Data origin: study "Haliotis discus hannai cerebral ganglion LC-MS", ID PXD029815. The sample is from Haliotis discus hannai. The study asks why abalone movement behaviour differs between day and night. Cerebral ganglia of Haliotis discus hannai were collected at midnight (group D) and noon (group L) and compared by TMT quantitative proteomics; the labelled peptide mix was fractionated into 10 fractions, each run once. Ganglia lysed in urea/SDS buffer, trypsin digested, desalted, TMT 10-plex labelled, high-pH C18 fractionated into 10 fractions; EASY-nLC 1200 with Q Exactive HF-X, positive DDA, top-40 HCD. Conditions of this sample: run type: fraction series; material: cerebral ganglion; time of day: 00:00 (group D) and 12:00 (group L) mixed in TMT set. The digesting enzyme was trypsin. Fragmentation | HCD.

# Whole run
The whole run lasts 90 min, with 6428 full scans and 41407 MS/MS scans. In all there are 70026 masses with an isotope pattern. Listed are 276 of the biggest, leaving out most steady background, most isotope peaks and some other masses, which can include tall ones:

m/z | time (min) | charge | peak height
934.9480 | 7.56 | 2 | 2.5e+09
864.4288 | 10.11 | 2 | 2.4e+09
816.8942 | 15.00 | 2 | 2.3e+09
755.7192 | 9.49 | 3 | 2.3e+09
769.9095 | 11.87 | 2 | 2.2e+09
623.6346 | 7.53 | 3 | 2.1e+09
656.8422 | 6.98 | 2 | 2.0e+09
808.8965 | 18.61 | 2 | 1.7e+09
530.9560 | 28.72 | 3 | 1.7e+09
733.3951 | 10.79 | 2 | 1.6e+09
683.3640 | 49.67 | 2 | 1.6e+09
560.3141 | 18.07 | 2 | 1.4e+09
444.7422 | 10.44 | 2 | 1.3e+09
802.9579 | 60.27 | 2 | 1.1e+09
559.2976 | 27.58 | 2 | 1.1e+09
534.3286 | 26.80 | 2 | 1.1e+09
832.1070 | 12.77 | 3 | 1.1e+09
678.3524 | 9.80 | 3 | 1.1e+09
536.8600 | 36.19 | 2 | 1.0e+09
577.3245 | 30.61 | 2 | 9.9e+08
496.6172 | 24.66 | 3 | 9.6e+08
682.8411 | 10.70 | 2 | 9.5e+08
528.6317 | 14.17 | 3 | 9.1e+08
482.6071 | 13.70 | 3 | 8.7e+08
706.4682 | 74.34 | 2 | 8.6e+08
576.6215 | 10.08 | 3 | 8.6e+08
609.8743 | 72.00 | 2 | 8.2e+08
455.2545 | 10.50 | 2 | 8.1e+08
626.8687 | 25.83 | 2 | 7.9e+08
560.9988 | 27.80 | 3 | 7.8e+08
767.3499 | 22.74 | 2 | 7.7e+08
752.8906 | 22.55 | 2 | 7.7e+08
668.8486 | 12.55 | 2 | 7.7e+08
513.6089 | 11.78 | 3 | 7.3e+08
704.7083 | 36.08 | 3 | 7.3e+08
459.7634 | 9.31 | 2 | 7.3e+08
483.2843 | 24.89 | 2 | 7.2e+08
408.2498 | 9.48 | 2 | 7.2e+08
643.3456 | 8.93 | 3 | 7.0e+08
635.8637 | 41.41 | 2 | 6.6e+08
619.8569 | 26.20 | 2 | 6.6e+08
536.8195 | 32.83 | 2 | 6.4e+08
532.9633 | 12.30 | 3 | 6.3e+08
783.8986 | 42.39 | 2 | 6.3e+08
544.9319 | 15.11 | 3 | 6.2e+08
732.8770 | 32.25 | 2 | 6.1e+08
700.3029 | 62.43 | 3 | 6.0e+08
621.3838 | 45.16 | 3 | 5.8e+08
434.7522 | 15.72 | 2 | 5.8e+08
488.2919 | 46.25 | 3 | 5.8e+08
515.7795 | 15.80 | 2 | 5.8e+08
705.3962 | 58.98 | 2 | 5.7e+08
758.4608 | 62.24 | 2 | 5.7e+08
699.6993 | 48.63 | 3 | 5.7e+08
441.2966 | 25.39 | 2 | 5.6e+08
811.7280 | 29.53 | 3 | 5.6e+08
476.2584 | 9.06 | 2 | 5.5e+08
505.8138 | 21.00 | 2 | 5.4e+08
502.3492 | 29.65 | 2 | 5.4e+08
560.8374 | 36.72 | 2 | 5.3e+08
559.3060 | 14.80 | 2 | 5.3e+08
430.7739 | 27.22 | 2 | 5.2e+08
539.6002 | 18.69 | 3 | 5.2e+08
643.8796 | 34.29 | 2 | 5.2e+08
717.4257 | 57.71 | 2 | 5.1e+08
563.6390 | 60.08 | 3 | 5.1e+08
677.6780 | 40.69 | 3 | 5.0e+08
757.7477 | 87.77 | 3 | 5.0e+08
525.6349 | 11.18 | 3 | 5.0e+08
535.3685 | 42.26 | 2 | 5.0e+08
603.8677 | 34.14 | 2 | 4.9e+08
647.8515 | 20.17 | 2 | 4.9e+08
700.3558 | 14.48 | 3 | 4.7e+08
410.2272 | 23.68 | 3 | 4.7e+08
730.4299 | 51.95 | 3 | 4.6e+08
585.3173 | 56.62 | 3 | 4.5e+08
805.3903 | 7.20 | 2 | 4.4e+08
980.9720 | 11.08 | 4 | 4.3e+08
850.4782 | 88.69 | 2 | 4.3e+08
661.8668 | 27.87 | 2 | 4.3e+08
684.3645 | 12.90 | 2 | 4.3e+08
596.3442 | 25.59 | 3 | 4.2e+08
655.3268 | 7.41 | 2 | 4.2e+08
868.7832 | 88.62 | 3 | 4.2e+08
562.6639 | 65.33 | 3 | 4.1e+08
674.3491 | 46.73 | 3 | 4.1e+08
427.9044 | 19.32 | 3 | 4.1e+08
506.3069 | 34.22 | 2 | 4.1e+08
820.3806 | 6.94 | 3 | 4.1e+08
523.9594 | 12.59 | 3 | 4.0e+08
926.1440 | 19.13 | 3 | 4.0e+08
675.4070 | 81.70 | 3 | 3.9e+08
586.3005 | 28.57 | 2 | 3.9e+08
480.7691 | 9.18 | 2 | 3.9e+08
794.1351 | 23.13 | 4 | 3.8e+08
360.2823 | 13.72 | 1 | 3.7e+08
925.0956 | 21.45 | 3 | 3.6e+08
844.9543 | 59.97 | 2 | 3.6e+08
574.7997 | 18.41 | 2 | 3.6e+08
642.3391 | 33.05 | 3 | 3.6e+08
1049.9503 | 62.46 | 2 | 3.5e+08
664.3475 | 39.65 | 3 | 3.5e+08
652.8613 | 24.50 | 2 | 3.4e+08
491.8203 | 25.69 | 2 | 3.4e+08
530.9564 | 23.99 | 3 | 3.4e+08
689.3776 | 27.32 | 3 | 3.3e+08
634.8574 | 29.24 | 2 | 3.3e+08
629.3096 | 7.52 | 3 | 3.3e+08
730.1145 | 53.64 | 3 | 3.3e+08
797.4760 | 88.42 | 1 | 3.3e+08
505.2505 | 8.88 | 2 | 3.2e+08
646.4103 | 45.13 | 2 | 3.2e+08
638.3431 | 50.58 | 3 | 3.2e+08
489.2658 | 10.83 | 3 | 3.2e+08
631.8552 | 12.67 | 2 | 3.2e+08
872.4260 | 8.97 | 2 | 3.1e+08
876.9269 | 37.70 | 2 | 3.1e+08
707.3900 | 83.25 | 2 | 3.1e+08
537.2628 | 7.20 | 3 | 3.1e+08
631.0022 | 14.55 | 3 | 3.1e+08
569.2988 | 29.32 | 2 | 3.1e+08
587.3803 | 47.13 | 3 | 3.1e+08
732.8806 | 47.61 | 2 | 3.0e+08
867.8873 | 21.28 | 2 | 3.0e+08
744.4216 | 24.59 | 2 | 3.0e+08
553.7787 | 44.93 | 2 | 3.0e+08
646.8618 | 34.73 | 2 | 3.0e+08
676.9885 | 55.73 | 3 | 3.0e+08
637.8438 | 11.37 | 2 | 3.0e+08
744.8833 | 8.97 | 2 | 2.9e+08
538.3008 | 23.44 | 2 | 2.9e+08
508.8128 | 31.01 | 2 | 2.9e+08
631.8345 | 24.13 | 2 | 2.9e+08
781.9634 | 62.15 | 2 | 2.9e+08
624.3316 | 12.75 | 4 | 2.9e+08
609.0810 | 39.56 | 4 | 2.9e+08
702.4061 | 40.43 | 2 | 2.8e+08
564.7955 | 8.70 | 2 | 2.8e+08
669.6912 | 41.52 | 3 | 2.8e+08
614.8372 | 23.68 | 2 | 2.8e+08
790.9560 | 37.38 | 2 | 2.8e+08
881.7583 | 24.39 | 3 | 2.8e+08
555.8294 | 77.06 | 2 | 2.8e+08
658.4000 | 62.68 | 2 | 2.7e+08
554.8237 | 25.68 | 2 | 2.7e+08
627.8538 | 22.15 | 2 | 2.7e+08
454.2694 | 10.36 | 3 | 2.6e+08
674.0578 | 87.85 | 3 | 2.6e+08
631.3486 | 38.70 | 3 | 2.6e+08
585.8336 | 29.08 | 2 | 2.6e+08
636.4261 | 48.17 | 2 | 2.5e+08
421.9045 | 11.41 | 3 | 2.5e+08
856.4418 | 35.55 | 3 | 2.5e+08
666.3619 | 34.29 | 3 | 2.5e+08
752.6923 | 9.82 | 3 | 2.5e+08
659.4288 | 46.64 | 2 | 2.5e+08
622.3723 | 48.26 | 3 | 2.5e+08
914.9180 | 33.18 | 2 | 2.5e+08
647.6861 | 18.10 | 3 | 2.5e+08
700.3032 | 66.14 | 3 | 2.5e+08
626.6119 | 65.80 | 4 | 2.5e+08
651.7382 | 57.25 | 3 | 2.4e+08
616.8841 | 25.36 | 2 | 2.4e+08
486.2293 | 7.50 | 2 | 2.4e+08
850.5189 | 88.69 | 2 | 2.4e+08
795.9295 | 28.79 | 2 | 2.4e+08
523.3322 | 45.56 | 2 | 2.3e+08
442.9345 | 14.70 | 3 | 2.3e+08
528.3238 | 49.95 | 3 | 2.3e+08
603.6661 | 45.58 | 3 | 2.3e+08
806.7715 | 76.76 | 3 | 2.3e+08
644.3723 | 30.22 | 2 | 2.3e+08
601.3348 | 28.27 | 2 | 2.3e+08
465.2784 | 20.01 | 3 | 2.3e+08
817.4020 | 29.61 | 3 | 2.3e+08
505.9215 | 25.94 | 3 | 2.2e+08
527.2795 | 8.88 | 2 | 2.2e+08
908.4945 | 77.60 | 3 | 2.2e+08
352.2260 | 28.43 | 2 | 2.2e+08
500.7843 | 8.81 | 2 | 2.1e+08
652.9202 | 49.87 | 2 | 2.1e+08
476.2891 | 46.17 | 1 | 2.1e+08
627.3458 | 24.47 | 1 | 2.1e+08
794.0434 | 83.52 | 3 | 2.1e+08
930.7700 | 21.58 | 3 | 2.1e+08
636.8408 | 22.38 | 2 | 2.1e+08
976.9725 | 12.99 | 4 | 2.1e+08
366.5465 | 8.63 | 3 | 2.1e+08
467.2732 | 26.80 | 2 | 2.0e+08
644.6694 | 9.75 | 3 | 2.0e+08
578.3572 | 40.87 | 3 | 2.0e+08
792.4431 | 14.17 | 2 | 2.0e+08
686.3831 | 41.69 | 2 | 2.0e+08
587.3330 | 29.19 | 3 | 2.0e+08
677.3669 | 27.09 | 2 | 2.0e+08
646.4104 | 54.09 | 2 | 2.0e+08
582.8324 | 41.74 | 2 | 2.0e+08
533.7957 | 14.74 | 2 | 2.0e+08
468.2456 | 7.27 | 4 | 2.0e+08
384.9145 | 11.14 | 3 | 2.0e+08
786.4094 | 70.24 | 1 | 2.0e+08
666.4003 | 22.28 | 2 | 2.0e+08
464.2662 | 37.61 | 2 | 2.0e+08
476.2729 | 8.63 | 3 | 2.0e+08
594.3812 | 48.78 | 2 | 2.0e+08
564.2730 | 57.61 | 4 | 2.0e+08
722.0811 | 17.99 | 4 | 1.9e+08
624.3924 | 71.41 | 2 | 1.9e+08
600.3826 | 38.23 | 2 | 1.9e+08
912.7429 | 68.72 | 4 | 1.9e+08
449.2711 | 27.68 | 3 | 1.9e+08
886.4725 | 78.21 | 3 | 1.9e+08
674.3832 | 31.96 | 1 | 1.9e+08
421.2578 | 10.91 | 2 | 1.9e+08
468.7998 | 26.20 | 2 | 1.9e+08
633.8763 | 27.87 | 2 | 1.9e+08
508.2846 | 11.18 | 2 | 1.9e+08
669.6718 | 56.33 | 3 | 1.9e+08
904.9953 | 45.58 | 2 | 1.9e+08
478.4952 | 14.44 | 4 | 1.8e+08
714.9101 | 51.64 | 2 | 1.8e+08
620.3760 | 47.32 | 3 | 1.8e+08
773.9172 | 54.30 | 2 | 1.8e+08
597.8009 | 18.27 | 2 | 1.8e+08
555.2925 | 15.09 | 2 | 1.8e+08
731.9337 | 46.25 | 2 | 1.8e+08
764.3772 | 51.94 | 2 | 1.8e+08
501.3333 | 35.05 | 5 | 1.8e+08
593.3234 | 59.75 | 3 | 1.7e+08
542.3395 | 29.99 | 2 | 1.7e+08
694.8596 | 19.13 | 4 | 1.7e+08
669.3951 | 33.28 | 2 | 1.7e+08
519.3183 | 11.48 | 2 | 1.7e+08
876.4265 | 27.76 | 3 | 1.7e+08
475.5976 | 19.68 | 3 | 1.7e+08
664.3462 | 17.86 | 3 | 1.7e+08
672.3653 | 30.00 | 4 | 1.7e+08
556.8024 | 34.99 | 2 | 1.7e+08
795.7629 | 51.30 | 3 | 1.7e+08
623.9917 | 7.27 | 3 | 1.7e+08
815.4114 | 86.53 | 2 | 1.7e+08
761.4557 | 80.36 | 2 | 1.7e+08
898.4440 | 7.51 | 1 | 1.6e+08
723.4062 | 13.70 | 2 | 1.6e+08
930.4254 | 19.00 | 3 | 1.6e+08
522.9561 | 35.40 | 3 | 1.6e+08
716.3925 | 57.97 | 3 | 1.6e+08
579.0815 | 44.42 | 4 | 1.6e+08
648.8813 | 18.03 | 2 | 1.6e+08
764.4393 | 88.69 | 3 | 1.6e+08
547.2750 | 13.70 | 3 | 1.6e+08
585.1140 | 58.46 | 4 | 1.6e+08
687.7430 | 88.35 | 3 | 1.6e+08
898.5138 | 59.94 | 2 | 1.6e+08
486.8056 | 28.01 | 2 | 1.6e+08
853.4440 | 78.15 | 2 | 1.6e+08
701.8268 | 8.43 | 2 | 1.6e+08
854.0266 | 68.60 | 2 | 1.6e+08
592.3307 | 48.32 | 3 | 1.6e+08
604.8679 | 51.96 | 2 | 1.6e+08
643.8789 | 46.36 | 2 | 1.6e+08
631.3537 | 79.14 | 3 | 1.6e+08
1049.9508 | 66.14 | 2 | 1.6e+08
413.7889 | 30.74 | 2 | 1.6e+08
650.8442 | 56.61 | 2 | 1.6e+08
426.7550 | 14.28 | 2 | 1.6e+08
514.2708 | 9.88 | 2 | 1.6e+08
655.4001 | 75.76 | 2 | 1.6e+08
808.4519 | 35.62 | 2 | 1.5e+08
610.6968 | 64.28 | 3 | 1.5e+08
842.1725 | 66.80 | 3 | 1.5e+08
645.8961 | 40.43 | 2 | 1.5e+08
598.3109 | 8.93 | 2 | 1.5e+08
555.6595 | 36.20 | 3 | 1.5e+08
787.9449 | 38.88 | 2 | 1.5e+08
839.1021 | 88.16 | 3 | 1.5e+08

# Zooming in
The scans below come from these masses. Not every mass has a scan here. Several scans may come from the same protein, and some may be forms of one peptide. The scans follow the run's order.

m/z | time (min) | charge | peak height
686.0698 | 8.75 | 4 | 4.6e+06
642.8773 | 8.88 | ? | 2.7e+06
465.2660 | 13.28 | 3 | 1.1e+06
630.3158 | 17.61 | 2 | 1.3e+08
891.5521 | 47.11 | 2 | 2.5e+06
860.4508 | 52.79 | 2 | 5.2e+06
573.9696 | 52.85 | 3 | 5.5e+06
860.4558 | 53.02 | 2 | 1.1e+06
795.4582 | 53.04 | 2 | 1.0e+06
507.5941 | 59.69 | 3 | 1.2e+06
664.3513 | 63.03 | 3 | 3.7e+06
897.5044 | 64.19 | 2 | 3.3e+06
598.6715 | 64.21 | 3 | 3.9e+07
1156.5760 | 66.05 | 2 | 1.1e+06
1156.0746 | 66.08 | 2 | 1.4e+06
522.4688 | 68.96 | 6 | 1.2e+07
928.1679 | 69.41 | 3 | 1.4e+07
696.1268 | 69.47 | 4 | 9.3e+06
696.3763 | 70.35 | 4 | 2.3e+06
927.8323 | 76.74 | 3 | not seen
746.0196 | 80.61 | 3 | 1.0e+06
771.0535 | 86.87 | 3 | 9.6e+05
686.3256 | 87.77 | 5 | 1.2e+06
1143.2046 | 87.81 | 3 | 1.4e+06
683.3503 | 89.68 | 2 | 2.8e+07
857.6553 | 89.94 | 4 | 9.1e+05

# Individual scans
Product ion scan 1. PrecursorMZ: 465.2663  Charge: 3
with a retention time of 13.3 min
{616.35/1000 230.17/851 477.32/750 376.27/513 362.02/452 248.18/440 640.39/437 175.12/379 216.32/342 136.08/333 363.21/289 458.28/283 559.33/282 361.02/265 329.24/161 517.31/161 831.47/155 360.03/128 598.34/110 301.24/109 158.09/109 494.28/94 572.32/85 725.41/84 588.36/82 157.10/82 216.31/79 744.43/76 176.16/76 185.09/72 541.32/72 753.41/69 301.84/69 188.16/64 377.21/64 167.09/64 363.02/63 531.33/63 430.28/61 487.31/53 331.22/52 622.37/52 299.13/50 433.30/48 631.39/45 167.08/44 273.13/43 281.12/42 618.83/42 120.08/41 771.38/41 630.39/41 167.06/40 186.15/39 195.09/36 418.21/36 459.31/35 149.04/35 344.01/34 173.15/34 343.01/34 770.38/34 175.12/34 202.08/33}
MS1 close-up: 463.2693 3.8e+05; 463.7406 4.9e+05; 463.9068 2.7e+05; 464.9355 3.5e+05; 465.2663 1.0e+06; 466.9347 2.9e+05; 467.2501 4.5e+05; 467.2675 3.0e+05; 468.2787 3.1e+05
Suggested sequence: (tmt)-VETGHYTK(tmt) selected as M+1 - highly likely
Peak identities:
616.35 b4
230.17 cleaved tag
477.32 y2
376.27 y1
640.39 y3
136.08 Y immonium
458.28 b2
559.33 b3
329.24 b1
598.34 b4-H2O
301.24 a1
725.41 a5
588.36 a4
541.32 b3-H2O
753.41 b5
377.21 b5^2
167.09 int. GH-CO
531.33 a3
430.28 a2
622.37 y3-H2O
195.09 int. GH
459.31 y2-H2O

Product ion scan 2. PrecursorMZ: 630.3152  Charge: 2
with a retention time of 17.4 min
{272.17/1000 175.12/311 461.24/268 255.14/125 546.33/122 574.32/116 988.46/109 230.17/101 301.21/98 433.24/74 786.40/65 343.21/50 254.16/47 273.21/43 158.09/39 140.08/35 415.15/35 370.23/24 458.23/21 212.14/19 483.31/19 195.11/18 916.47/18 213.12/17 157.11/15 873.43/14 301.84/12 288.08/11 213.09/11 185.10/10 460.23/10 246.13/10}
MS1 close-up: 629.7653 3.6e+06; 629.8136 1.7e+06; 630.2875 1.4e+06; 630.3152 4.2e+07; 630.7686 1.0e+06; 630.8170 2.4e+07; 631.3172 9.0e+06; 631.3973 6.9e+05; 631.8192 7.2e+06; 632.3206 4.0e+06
Suggested sequence: (tmt)-AC(cam)LPDSDPR - almost certain
Peak identities:
272.17 y2
175.12 y1
461.24 b2
255.14 y2-NH3
546.33 a3
574.32 b3
988.46 b7
230.17 cleaved tag
301.21 b1
433.24 a2
786.40 b5
254.16 y2-H2O
273.21 a1
158.09 y1-NH3
415.15 int. PDSD
157.11 y1-H2O
873.43 b6
213.09 int. PD

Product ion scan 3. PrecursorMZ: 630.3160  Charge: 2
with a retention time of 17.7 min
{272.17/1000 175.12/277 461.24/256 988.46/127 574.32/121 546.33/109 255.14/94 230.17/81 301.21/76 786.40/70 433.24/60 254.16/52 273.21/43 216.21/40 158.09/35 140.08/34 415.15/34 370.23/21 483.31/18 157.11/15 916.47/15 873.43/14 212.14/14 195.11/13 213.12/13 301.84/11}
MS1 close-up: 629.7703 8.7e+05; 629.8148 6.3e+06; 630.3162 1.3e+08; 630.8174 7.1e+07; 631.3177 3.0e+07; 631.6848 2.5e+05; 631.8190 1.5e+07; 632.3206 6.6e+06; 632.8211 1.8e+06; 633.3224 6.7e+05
The same precursor as scan 2 and at about the same time. Recurring here: scan 2's b1, b2, b3, b5, b6, b7, y1 and y2.
Suggested sequence: (tmt)-AC(cam)LPDSDPR - almost certain
Peak identities:
272.17 y2
175.12 y1
461.24 b2
988.46 b7
574.32 b3
546.33 a3
255.14 y2-NH3
230.17 cleaved tag
301.21 b1
786.40 b5
433.24 a2
254.16 y2-H2O
273.21 a1
158.09 y1-NH3
415.15 int. PDSD
157.11 y1-H2O
873.43 b6

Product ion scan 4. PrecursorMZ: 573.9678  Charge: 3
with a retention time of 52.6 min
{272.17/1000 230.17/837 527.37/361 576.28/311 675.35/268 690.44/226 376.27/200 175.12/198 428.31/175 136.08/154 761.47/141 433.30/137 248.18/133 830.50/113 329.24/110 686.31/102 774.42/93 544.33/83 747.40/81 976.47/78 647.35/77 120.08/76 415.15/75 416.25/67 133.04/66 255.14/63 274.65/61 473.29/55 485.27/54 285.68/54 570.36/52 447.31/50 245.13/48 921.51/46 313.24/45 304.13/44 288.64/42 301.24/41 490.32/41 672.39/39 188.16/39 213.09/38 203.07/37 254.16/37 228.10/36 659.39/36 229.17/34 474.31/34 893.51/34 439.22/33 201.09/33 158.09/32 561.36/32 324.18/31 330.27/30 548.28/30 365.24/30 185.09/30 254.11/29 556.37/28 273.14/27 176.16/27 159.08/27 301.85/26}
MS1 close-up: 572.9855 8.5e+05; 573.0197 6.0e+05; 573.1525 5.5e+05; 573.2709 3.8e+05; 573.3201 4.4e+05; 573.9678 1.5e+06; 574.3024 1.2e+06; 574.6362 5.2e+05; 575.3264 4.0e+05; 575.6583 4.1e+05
Against scan 3, this peptide measures about 460.26 Da heavier. Shared peaks include scan 3's y1 and y2. Shifted by that mass: scan 3's b1 to 761.47 (b5 here), b2 to 921.51 (b6 here).
Suggested sequence: (tmt)-VVVYAC(cam)LPDSDPR - almost certain
Peak identities:
272.17 y2
230.17 cleaved tag
527.37 b3
690.44 b4
175.12 y1
428.31 b2
136.08 Y immonium
761.47 b5
329.24 b1
686.31 y6
415.15 int. PDSD
133.04 C(cam) immonium
255.14 y2-NH3
921.51 b6
301.24 a1
254.16 y2-H2O
893.51 a6
158.09 y1-NH3

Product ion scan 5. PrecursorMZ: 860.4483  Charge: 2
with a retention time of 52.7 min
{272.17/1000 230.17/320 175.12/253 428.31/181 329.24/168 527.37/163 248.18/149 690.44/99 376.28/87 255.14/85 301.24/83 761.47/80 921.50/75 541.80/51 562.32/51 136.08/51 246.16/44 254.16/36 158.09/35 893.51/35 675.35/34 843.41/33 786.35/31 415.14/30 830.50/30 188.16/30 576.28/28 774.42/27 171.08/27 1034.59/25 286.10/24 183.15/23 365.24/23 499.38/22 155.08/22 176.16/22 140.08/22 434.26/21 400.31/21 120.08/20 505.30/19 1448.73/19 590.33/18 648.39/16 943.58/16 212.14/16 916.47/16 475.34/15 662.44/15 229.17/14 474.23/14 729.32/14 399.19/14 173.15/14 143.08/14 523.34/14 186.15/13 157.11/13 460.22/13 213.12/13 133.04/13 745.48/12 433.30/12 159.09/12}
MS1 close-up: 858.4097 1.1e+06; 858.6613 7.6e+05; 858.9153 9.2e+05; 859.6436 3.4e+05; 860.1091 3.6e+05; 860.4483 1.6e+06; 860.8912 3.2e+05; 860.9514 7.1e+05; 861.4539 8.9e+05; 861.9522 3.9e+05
Same neutral mass as scan 4, in a different charge state and at about the same time. The peaks in common include that scan's b1, b2, b3, b4, b5, b6, y1 and y2.
Suggested sequence: (tmt)-VVVYAC(cam)LPDSDPR - almost certain
Peak identities:
272.17 y2
230.17 cleaved tag
175.12 y1
428.31 b2
329.24 b1
527.37 b3
690.44 b4
255.14 y2-NH3
301.24 a1
761.47 b5
921.50 b6
136.08 Y immonium
254.16 y2-H2O
158.09 y1-NH3
893.51 a6
415.14 int. PDSD
1034.59 b7
499.38 a3
400.31 a2
1448.73 b11
662.44 a4
474.23 y4
157.11 y1-H2O
133.04 C(cam) immonium

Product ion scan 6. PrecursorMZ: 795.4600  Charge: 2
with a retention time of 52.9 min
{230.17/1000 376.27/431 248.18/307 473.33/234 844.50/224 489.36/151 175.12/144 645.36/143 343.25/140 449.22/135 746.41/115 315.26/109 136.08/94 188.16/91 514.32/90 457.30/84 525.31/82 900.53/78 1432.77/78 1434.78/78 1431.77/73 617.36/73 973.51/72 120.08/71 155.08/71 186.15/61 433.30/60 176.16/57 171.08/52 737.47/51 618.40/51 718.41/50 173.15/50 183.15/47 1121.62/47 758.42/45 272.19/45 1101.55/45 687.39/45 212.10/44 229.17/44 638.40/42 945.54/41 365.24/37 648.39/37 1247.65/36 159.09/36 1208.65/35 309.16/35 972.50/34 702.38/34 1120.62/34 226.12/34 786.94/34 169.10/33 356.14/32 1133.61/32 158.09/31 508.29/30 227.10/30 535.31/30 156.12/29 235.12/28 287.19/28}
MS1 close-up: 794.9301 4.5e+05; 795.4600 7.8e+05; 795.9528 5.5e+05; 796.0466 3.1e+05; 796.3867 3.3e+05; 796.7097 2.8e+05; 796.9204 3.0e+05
Suggested sequence: (tmt)-LNGMTPEELK(tmt) - highly likely
Peak identities:
230.17 cleaved tag
376.27 y1
844.50 y5
489.36 y2
645.36 b4
343.25 b1
746.41 b5
315.26 a1
514.32 b3
457.30 b2
617.36 a4
618.40 y3
718.41 a5
1101.55 b8
945.54 y6
1247.65 y9
972.50 b7
786.94 precursor-NH3^2
356.14 int. PEE
1133.61 y8

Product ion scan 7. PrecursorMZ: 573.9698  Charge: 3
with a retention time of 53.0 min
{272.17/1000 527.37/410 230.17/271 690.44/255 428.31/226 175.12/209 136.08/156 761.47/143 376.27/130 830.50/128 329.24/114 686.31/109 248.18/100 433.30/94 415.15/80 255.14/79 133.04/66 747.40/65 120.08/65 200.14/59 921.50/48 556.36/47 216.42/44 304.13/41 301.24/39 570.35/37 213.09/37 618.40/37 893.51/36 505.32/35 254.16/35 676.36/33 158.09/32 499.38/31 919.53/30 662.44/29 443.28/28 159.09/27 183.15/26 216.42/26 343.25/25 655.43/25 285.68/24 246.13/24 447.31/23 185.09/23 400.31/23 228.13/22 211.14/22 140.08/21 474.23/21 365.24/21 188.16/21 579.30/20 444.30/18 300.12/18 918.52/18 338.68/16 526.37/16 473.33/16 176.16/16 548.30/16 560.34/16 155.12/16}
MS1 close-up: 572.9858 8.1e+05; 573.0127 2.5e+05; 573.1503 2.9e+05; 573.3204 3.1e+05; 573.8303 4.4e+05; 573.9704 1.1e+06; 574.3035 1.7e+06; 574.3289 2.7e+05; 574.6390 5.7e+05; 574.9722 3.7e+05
The same neutral mass as scan 5, at another charge and at about the same time. Shared peaks include scan 5's b2, b3, b4, b5, b6, y1, y2 and y4.
Suggested sequence: (tmt)-VVVYAC(cam)LPDSDPR - almost certain
Peak identities:
272.17 y2
527.37 b3
230.17 cleaved tag
690.44 b4
428.31 b2
175.12 y1
136.08 Y immonium
761.47 b5
329.24 b1
686.31 y6
415.15 int. PDSD
255.14 y2-NH3
133.04 C(cam) immonium
921.50 b6
301.24 a1
213.09 int. PD
893.51 a6
254.16 y2-H2O
158.09 y1-NH3
499.38 a3
662.44 a4
183.15 int. LP-CO
185.09 int. PD-CO
400.31 a2
211.14 int. LP
474.23 y4
300.12 int. PDS

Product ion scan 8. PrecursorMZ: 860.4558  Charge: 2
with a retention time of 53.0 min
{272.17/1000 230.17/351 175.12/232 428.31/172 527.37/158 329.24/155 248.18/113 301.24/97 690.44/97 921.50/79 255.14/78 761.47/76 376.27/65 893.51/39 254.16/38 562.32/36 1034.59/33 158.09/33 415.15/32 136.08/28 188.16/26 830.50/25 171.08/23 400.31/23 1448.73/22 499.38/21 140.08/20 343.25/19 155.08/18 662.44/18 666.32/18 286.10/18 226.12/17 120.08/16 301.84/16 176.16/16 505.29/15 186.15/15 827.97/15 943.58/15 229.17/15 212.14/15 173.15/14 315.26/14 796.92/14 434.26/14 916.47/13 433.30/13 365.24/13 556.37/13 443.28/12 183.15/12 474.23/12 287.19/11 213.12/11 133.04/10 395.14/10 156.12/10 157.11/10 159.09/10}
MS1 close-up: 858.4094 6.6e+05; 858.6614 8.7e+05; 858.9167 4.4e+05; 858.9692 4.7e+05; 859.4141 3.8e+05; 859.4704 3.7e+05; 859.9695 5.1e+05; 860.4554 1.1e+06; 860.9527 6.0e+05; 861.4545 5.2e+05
Same neutral mass as scan 7, in a different charge state and at about the same time. The peaks in common include that scan's b2, b3, b4, b5, b6, y1, y2 and y4.
Suggested sequence: (tmt)-VVVYAC(cam)LPDSDPR - highly likely
Peak identities:
272.17 y2
230.17 cleaved tag
175.12 y1
428.31 b2
527.37 b3
329.24 b1
301.24 a1
690.44 b4
921.50 b6
255.14 y2-NH3
761.47 b5
893.51 a6
254.16 y2-H2O
1034.59 b7
158.09 y1-NH3
415.15 int. PDSD
136.08 Y immonium
400.31 a2
1448.73 b11
499.38 a3
662.44 a4
474.23 y4
133.04 C(cam) immonium
395.14 int. YAC(cam)
157.11 y1-H2O

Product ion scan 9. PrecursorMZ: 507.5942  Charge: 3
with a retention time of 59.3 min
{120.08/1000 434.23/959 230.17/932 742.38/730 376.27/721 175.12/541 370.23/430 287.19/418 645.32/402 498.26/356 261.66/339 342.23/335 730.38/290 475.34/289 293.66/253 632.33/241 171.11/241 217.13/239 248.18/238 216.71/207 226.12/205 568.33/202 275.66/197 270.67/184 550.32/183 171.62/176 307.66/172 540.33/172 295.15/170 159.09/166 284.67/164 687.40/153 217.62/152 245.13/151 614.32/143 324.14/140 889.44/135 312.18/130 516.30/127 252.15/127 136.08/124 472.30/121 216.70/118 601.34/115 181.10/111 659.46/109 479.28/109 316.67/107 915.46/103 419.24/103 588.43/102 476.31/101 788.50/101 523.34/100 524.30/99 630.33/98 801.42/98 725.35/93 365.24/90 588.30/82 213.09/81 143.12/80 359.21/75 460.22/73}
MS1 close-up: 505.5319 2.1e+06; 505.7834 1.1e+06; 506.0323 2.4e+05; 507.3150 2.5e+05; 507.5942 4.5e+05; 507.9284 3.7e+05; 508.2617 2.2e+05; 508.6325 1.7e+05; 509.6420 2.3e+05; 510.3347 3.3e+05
Suggested sequence: (tmt)-GM(ox)PTFPFWHR - almost certain
Peak identities:
120.08 F immonium
434.23 b2
230.17 cleaved tag
742.38 y5
175.12 y1
370.23 b2-CH4SO
287.19 b1
645.32 y4
498.26 y3
632.33 b4
568.33 b4-CH4SO
295.15 y2-NH3
159.09 W immonium
614.32 b4-H2O
889.44 y6
312.18 y2
725.35 y5-NH3

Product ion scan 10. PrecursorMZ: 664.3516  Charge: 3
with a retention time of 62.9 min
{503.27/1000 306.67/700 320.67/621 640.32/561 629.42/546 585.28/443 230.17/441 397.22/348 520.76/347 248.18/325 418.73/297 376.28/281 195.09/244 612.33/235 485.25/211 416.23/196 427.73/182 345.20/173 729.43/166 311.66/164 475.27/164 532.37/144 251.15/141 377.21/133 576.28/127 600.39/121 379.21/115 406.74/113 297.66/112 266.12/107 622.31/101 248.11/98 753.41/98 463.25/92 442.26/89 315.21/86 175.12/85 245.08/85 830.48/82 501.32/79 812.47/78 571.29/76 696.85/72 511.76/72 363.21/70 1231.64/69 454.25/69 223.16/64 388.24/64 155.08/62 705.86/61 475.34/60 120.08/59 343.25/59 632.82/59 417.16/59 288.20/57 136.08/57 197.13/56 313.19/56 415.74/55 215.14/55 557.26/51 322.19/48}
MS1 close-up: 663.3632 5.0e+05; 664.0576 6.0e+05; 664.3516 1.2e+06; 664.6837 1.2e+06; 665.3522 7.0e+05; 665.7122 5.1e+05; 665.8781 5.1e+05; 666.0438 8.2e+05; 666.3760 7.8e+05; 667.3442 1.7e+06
Suggested sequence: (tmt)-DASHLTADEIQALHGAL - almost certain
Peak identities:
503.27 b3
320.67 b4^2
640.32 b4
585.28 b9^2
230.17 cleaved tag
397.22 y4
520.76 b8^2
418.73 b6-H2O^2
195.09 int. HG
612.33 a4
485.25 b3-H2O
416.23 b2
427.73 b6^2
345.20 b1
311.66 b4-H2O^2
475.27 a3
251.15 int. HL
377.21 b5^2
576.28 b9-H2O^2
379.21 y4-H2O
266.12 int. HGA
622.31 b4-H2O
753.41 b5
463.25 b7^2
245.08 int. DE
696.85 b11-H2O^2
511.76 b8-H2O^2
454.25 b7-H2O^2
223.16 int. HL-CO
388.24 a2
705.86 b11^2
632.82 b10-H2O^2
417.16 int. TADE
197.13 int. LT-H2O
313.19 int. IQA
215.14 int. LT
322.19 int. ALH

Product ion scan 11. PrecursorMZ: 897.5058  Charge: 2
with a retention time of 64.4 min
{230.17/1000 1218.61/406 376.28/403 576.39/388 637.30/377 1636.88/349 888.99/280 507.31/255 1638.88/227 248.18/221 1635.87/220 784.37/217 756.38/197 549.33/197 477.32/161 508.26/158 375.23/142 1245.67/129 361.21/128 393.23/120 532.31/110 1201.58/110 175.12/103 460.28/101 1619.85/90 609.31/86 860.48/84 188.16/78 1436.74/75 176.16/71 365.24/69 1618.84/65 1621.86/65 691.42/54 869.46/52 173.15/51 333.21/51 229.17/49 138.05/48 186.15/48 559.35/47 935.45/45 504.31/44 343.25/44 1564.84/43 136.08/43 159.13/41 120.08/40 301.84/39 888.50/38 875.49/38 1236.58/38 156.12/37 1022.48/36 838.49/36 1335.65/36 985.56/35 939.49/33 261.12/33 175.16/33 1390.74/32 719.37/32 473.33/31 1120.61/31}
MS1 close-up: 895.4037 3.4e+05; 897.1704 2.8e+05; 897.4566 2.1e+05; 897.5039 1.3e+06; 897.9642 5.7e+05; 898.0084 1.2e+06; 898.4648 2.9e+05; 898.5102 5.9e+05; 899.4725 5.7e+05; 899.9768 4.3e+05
Suggested sequence: (tmt)-YRPYFFDVTK(tmt) - almost certain
Peak identities:
230.17 cleaved tag
1218.61 b7
376.28 y1
576.39 y3
888.99 precursor-NH3^2
549.33 b2
477.32 y2
1245.67 y8
393.23 b1
532.31 b2-NH3
1201.58 b7-NH3
365.24 a1
691.42 y4
136.08 Y immonium
120.08 F immonium
888.50 precursor-H2O^2
838.49 y5
985.56 y6
939.49 b5-NH3

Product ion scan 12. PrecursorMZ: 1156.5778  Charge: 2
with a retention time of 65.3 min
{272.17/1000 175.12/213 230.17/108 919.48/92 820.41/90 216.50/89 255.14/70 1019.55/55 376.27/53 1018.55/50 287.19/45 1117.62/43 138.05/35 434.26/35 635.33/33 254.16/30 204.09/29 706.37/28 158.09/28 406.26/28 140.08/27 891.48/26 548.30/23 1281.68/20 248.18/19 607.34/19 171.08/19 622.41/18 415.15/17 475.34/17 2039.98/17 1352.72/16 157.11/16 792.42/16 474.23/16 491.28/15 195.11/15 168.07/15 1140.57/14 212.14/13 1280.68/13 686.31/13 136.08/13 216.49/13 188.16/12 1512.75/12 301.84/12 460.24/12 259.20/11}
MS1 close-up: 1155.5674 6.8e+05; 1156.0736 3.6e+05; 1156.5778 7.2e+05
Suggested sequence: (tmt)-GFGGSANVVVYAC(cam)LPDSDPR selected as M+2 - almost certain
Peak identities:
272.17 y2
175.12 y1
230.17 cleaved tag
919.48 b8
820.41 b7
255.14 y2-NH3
1019.55 b9 iso1
1018.55 b9
287.19 b1
1117.62 b10
434.26 b2
635.33 b5
254.16 y2-H2O
706.37 b6
158.09 y1-NH3
406.26 a2
891.48 a8
548.30 b4
1281.68 b11 iso1
607.34 a5
415.15 int. PDSD
157.11 y1-H2O
792.42 a7
474.23 y4
491.28 b3
1280.68 b11
686.31 y6
136.08 Y immonium
259.20 a1

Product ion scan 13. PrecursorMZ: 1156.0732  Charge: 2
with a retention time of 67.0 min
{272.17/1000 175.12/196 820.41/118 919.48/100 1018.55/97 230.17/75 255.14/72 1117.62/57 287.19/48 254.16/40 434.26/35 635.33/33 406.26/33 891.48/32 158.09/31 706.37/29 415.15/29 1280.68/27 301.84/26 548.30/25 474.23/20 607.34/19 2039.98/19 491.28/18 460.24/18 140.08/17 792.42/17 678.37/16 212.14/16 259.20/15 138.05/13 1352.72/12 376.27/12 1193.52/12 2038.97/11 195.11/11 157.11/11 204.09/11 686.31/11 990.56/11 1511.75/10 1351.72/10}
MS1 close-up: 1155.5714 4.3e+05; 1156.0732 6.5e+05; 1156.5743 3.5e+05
Suggested sequence: (tmt)-GFGGSANVVVYAC(cam)LPDSDPR selected as M+1 - almost certain
Peak identities:
272.17 y2
175.12 y1
820.41 b7
919.48 b8
1018.55 b9
230.17 cleaved tag
255.14 y2-NH3
1117.62 b10
287.19 b1
254.16 y2-H2O
434.26 b2
635.33 b5
406.26 a2
891.48 a8
158.09 y1-NH3
706.37 b6
415.15 int. PDSD
1280.68 b11
548.30 b4
474.23 y4
607.34 a5
2039.98 b18 iso1
491.28 b3
792.42 a7
678.37 a6
259.20 a1
1352.72 b12 iso1
1193.52 y10
2038.97 b18
157.11 y1-H2O
686.31 y6
990.56 a9
1511.75 b13
1351.72 b12

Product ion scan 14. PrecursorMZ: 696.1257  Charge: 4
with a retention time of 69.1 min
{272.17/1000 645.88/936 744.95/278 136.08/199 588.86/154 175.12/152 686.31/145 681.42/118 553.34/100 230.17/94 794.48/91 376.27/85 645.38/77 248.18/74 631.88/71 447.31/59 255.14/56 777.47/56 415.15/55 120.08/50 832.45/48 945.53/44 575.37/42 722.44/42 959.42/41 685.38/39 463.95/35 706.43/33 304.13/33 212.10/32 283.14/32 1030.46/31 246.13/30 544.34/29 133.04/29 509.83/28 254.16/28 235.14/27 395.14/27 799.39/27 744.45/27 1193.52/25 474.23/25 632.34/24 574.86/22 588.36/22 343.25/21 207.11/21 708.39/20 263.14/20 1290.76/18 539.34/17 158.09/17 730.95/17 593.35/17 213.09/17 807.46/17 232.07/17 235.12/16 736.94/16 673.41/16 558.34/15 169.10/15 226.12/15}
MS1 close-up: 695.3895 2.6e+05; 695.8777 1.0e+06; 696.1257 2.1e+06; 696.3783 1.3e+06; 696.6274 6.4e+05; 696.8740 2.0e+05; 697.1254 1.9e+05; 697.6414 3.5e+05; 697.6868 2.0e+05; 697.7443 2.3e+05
Suggested sequence: (tmt)-LK(tmt)GFGGSANVVVYAC(cam)LPDSDPR selected as M+1 - almost certain
Peak identities:
272.17 y2
645.88 b9^2
744.95 b11^2
136.08 Y immonium
588.86 b8^2
175.12 y1
686.31 y6
553.34 b7^2
230.17 cleaved tag
794.48 b12^2
255.14 y2-NH3
415.15 int. PDSD
120.08 F immonium
959.42 y8
1030.46 y9
544.34 b7-H2O^2
133.04 C(cam) immonium
509.83 b6^2
254.16 y2-H2O
235.14 int. VY-CO
395.14 int. YAC(cam)
799.39 y7
1193.52 y10
474.23 y4
343.25 b1
263.14 int. VY
1290.76 b9
158.09 y1-NH3
213.09 int. PD
232.07 int. AC(cam)

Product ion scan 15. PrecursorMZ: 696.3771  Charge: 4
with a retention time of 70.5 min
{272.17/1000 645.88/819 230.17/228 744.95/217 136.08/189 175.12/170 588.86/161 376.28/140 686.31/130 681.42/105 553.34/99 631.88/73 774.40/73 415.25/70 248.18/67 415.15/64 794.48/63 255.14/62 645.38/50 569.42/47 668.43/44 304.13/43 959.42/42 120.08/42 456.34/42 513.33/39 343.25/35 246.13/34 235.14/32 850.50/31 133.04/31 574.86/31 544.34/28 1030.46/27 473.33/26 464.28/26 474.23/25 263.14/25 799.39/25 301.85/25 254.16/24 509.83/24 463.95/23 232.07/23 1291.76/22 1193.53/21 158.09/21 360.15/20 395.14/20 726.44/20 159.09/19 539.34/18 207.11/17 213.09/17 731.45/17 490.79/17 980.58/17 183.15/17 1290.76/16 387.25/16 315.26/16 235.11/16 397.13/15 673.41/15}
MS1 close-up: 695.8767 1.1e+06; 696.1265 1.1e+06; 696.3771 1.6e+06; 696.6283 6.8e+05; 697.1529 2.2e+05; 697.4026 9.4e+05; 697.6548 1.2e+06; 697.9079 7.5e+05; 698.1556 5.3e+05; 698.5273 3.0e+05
Suggested sequence: (tmt)-LK(tmt)GFGGSANVVVYAC(cam)LPDSDPR selected as M+2 - almost certain
Peak identities:
272.17 y2
645.88 b9^2
230.17 cleaved tag
744.95 b11^2
136.08 Y immonium
175.12 y1
588.86 b8^2
686.31 y6
553.34 b7^2
415.15 int. PDSD
794.48 b12^2
255.14 y2-NH3
959.42 y8
120.08 F immonium
343.25 b1
235.14 int. VY-CO
133.04 C(cam) immonium
544.34 b7-H2O^2
1030.46 y9
474.23 y4
263.14 int. VY
799.39 y7
254.16 y2-H2O
509.83 b6^2
232.07 int. AC(cam)
1291.76 b9 iso1
1193.53 y10
158.09 y1-NH3
395.14 int. YAC(cam)
207.11 int. YA-CO
213.09 int. PD
1290.76 b9
315.26 a1
235.11 int. YA

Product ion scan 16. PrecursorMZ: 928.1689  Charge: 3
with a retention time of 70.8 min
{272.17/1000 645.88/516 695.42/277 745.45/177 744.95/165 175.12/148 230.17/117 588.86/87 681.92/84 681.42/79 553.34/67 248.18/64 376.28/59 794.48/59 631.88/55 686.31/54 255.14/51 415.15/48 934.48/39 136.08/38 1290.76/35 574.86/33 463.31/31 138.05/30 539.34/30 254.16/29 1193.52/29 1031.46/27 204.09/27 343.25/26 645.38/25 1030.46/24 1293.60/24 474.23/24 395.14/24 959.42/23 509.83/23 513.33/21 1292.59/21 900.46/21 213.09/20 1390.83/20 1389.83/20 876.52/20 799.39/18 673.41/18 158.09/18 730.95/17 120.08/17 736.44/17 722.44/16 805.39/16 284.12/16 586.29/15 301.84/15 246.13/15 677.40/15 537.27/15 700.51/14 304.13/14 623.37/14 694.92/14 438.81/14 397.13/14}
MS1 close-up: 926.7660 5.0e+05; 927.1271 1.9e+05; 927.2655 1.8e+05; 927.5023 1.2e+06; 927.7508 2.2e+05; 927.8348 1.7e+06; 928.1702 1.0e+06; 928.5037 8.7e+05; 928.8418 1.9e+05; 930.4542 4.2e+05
Suggested sequence: (tmt)-LK(tmt)GFGGSANVVVYAC(cam)LPDSDPR selected as M+2 - almost certain
Peak identities:
272.17 y2
645.88 b9^2
695.42 b10^2
745.45 b11^2 iso1
744.95 b11^2
175.12 y1
230.17 cleaved tag
588.86 b8^2
553.34 b7^2
794.48 b12^2
686.31 y6
255.14 y2-NH3
415.15 int. PDSD
136.08 Y immonium
1290.76 b9
254.16 y2-H2O
1193.52 y10
1031.46 y9 iso1
343.25 b1
1030.46 y9
1293.60 y11 iso1
474.23 y4
395.14 int. YAC(cam)
959.42 y8
509.83 b6^2
1292.59 y11
213.09 int. PD
1390.83 b10 iso1
1389.83 b10
799.39 y7
158.09 y1-NH3
120.08 F immonium
736.44 b11-NH3^2
700.51 b2

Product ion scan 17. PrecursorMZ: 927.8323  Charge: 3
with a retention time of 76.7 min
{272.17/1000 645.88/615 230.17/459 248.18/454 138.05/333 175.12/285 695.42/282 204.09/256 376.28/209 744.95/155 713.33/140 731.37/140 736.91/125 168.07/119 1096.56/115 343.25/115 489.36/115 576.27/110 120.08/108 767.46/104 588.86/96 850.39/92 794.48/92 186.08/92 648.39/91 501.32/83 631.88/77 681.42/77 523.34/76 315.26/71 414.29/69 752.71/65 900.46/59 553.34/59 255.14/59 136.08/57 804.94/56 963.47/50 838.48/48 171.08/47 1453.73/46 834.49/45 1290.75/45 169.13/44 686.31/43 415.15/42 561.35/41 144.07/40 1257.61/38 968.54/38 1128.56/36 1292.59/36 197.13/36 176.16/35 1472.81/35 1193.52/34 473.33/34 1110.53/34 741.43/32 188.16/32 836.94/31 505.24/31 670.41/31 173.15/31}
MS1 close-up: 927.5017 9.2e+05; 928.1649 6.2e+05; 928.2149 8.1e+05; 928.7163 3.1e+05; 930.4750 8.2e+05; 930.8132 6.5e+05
Suggested sequence: (tmt)-LK(tmt)GFGGSANVVVYAC(cam)LPDSDPR selected as M+1 - highly likely
Peak identities:
272.17 y2
645.88 b9^2
230.17 cleaved tag
175.12 y1
695.42 b10^2
744.95 b11^2
343.25 b1
120.08 F immonium
588.86 b8^2
794.48 b12^2
315.26 a1
553.34 b7^2
255.14 y2-NH3
136.08 Y immonium
1290.75 b9
686.31 y6
415.15 int. PDSD
1292.59 y11
1193.52 y10

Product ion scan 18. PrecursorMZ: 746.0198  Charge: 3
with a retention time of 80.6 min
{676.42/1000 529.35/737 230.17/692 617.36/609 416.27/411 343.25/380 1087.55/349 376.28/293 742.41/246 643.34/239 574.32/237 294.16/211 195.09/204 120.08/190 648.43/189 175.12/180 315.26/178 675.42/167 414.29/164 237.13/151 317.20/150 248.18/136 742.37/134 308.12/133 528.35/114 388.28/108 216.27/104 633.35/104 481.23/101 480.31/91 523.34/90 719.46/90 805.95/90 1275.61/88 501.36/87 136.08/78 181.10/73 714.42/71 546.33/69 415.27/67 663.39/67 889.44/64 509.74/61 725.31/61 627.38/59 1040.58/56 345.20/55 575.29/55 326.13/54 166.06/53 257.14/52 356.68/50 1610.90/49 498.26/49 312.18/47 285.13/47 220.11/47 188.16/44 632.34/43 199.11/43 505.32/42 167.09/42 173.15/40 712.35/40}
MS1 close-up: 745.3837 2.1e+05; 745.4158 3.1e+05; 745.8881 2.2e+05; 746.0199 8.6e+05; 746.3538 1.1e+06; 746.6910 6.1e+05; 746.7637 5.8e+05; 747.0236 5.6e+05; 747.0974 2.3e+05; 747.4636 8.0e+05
Compared with scan 9, this peptide measures about 715.28 Da heavier. Shared peaks include that scan's y1, y2, y3, y5 and y6.
Suggested sequence: (tmt)-IAC(cam)C(triox)VHGMPTFPFWHR - highly likely
Peak identities:
230.17 cleaved tag
343.25 b1
1087.55 y8
574.32 b3
294.16 int. VHG
120.08 F immonium
175.12 y1
315.26 a1
414.29 b2
742.37 y5
481.23 b6^2
1275.61 y10
546.33 a3
889.44 y6
509.74 b7^2
725.31 b4
326.13 int. HGM
498.26 y3
312.18 y2

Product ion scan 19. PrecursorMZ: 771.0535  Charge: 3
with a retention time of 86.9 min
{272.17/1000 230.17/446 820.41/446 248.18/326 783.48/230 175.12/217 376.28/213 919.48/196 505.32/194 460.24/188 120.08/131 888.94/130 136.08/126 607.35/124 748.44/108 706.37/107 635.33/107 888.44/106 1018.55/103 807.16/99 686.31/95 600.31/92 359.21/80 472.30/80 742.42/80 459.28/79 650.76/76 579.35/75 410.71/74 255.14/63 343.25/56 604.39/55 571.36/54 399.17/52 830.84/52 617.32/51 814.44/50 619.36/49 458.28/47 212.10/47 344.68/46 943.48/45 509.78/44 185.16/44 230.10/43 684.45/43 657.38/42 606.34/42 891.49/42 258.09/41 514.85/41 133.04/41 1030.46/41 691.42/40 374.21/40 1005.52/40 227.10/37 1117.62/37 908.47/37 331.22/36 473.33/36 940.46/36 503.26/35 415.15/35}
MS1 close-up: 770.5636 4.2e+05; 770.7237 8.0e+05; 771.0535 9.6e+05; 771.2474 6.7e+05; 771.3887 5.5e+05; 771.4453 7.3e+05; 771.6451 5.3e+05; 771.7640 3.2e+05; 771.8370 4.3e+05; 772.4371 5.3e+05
Suggested sequence: (tmt)-GFGGSANVVVYAC(cam)LPDSDPR selected as M+1 - almost certain
Peak identities:
272.17 y2
230.17 cleaved tag
820.41 b7
175.12 y1
919.48 b8
120.08 F immonium
136.08 Y immonium
706.37 b6
635.33 b5
1018.55 b9
686.31 y6
255.14 y2-NH3
617.32 b5-H2O
891.49 a8
133.04 C(cam) immonium
1030.46 y9
1117.62 b10
415.15 int. PDSD

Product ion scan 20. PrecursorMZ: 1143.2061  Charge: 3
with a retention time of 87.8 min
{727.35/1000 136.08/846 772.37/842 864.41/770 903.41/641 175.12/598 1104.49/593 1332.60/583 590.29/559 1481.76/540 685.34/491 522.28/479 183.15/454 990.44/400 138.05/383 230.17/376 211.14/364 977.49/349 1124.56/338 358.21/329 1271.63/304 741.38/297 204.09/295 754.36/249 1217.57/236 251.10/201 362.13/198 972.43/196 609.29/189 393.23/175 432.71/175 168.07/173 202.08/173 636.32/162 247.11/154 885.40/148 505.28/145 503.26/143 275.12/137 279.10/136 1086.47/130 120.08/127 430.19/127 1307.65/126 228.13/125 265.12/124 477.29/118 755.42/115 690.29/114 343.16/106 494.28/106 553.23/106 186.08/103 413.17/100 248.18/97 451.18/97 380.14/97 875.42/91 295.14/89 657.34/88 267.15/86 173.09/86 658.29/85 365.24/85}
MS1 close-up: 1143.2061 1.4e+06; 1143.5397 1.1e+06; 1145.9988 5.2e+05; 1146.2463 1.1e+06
Suggested sequence: (tmt)-YEYSMSNLDYTAYDPIFFLHHSNVDR selected as M+1 - almost certain
Peak identities:
727.35 y6
136.08 Y immonium
772.37 b4
864.41 y7
903.41 b5
175.12 y1
1104.49 b7
1332.60 b9
590.29 y5
1481.76 y12
685.34 b3
522.28 b2
183.15 int. PI-CO
990.44 b6
230.17 cleaved tag
211.14 int. PI
977.49 y8
1124.56 y9
358.21 int. PIF
1271.63 y10
741.38 y12^2
754.36 b4-H2O
1217.57 b8
251.10 int. YS
362.13 int. EYS-H2O
972.43 b6-H2O
393.23 b1
432.71 y7^2
202.08 int. SN
636.32 y10^2
247.11 int. YT-H2O
885.40 b5-H2O
505.28 int. PIFF
503.26 y4
275.12 int. HH
279.10 int. DY
1086.47 b7-H2O
120.08 F immonium
430.19 int. SNLD
228.13 int. NL
265.12 int. YT
755.42 int. PIFFLH
343.16 int. NLD
494.28 a2
451.18 int. DYTA
380.14 int. EYS
875.42 a5
295.14 int. FF
657.34 a3
267.15 int. FF-CO
173.09 int. TA
365.24 a1

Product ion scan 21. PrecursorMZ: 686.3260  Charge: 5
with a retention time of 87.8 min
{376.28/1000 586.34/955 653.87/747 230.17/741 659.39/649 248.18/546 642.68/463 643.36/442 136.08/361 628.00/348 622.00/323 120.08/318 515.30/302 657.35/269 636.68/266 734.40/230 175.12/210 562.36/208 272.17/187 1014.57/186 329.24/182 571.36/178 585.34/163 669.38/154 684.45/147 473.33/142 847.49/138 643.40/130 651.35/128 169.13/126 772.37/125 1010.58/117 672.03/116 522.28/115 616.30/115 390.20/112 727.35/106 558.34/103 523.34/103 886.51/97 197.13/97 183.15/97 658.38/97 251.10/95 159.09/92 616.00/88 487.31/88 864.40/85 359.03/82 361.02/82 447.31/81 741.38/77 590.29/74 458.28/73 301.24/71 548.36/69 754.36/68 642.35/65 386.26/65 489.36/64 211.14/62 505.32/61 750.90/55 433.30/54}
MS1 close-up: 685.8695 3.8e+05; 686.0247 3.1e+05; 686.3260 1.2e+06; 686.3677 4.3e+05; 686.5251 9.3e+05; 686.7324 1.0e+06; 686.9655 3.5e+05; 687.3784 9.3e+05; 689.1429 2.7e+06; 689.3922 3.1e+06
Suggested sequence: (tmt)-YEYSMSNLDYTAYDPIFFLHHSNVDR selected as M+1 - highly likely
Peak identities:
230.17 cleaved tag
136.08 Y immonium
120.08 F immonium
175.12 y1
772.37 b4
522.28 b2
727.35 y6
864.40 y7
741.38 y12^2
590.29 y5
754.36 b4-H2O

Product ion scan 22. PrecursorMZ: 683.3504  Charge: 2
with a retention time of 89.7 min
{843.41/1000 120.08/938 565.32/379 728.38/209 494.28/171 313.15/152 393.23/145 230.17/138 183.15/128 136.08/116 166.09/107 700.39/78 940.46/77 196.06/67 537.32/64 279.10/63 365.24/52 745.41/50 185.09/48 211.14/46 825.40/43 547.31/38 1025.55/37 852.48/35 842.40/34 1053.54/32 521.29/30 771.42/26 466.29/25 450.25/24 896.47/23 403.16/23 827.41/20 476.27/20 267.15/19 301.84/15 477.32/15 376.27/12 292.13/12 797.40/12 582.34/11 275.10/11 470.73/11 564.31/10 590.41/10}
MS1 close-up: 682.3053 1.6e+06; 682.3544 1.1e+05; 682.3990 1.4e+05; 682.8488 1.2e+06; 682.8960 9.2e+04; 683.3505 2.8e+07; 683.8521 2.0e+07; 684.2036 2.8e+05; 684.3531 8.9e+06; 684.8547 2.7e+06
Suggested sequence: (tmt)-YTAYDPIFF - almost certain
Peak identities:
843.41 b5
120.08 F immonium
565.32 b3
728.38 b4
494.28 b2
313.15 y2
393.23 b1
230.17 cleaved tag
183.15 int. PI-CO
136.08 Y immonium
166.09 y1
700.39 a4
940.46 b6
537.32 a3
279.10 int. YD
365.24 a1
211.14 int. PI
825.40 b5-H2O
547.31 b3-H2O
1025.55 a7
1053.54 b7
466.29 a2
476.27 b2-H2O

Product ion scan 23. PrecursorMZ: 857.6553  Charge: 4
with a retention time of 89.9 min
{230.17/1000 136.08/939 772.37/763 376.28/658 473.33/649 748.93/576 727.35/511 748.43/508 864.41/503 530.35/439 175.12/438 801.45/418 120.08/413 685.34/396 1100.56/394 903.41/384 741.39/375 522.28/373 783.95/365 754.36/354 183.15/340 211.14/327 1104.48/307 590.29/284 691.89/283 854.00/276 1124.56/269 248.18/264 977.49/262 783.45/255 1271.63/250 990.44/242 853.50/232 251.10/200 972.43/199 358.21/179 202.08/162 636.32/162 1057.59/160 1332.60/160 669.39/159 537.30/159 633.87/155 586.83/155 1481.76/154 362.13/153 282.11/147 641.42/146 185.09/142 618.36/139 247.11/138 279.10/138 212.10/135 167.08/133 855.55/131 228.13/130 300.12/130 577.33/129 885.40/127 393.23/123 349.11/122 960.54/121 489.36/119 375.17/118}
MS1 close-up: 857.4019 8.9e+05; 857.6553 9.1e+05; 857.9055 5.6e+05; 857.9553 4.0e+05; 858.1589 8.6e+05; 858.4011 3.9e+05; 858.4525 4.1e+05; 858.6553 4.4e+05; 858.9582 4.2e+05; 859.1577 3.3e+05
Suggested sequence: (tmt)-YEYSMSNLDYTAYDPIFFLHHSNVDR selected as M+1 - almost certain
Peak identities:
230.17 cleaved tag
136.08 Y immonium
772.37 b4
727.35 y6
864.41 y7
175.12 y1
120.08 F immonium
685.34 b3
903.41 b5
741.39 y12^2
522.28 b2
754.36 b4-H2O
183.15 int. PI-CO
211.14 int. PI
1104.48 b7
590.29 y5
1124.56 y9
977.49 y8
1271.63 y10
990.44 b6
251.10 int. YS
972.43 b6-H2O
358.21 int. PIF
202.08 int. SN
636.32 y10^2
1332.60 b9
1481.76 y12
279.10 int. DY
228.13 int. NL
885.40 b5-H2O
393.23 b1

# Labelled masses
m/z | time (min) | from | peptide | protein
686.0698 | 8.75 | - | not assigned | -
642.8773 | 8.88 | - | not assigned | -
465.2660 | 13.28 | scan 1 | (tmt)-VETGHYTK(tmt) selected as M+1 | Hemocyanin type 1 (A0A7R6RYX0)
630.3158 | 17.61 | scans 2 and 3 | (tmt)-AC(cam)LPDSDPR | Hemocyanin type 1 (A0A7R6RYX0)
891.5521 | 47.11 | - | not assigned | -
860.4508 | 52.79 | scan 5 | (tmt)-VVVYAC(cam)LPDSDPR | Hemocyanin type 1 (A0A7R6RYX0)
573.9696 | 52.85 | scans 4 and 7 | (tmt)-VVVYAC(cam)LPDSDPR | Hemocyanin type 1 (A0A7R6RYX0)
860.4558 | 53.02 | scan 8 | (tmt)-VVVYAC(cam)LPDSDPR | Hemocyanin type 1 (A0A7R6RYX0)
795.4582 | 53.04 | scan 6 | (tmt)-LNGMTPEELK(tmt) | Hemocyanin type 1 (A0A7R6RYX0)
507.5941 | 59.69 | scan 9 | (tmt)-GM(ox)PTFPFWHR | Hemocyanin type 1 (A0A7R6RYX0)
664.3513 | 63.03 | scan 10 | (tmt)-DASHLTADEIQALHGAL | Hemocyanin type 1 (A0A7R6RYX0)
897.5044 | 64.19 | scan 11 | (tmt)-YRPYFFDVTK(tmt) | Hemocyanin type 1 (A0A7R6RYX0)
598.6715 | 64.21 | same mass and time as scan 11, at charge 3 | (tmt)-YRPYFFDVTK(tmt) | Hemocyanin type 1 (A0A7R6RYX0)
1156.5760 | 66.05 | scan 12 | (tmt)-GFGGSANVVVYAC(cam)LPDSDPR selected as M+2 | Hemocyanin type 1 (A0A7R6RYX0)
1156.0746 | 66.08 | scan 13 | (tmt)-GFGGSANVVVYAC(cam)LPDSDPR selected as M+1 | Hemocyanin type 1 (A0A7R6RYX0)
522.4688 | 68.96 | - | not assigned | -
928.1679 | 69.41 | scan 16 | (tmt)-LK(tmt)GFGGSANVVVYAC(cam)LPDSDPR selected as M+2 | Hemocyanin type 1 (A0A7R6RYX0)
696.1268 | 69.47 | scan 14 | (tmt)-LK(tmt)GFGGSANVVVYAC(cam)LPDSDPR selected as M+1 | Hemocyanin type 1 (A0A7R6RYX0)
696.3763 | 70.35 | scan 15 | (tmt)-LK(tmt)GFGGSANVVVYAC(cam)LPDSDPR selected as M+2 | Hemocyanin type 1 (A0A7R6RYX0)
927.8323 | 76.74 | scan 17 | (tmt)-LK(tmt)GFGGSANVVVYAC(cam)LPDSDPR selected as M+1 | Hemocyanin type 1 (A0A7R6RYX0)
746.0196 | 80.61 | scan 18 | (tmt)-IAC(cam)C(triox)VHGMPTFPFWHR | Hemocyanin type 1 (A0A7R6RYX0)
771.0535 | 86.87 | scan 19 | (tmt)-GFGGSANVVVYAC(cam)LPDSDPR selected as M+1 | Hemocyanin type 1 (A0A7R6RYX0)
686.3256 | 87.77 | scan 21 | (tmt)-YEYSMSNLDYTAYDPIFFLHHSNVDR selected as M+1 | Hemocyanin type 1 (A0A7R6RYX0)
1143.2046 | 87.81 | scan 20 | (tmt)-YEYSMSNLDYTAYDPIFFLHHSNVDR selected as M+1 | Hemocyanin type 1 (A0A7R6RYX0)
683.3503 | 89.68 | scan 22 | (tmt)-YTAYDPIFF | Hemocyanin type 1 (A0A7R6RYX0)
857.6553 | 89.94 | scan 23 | (tmt)-YEYSMSNLDYTAYDPIFFLHHSNVDR selected as M+1 | Hemocyanin type 1 (A0A7R6RYX0)

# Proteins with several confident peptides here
- Scans 1, 2, 3, 4, 5, 6, 7, 8, 9, 10, 11, 12, 13, 14, 15, 16, 17, 18, 19, 20, 21, 22 and 23: 12 peptides of Hemocyanin type 1 (A0A7R6RYX0, Haliotis discus). These scans cover residues 24-40, 72-87, 164-171, 207-232, 299-308, 326-347 and 372-381 of its 3420 residues.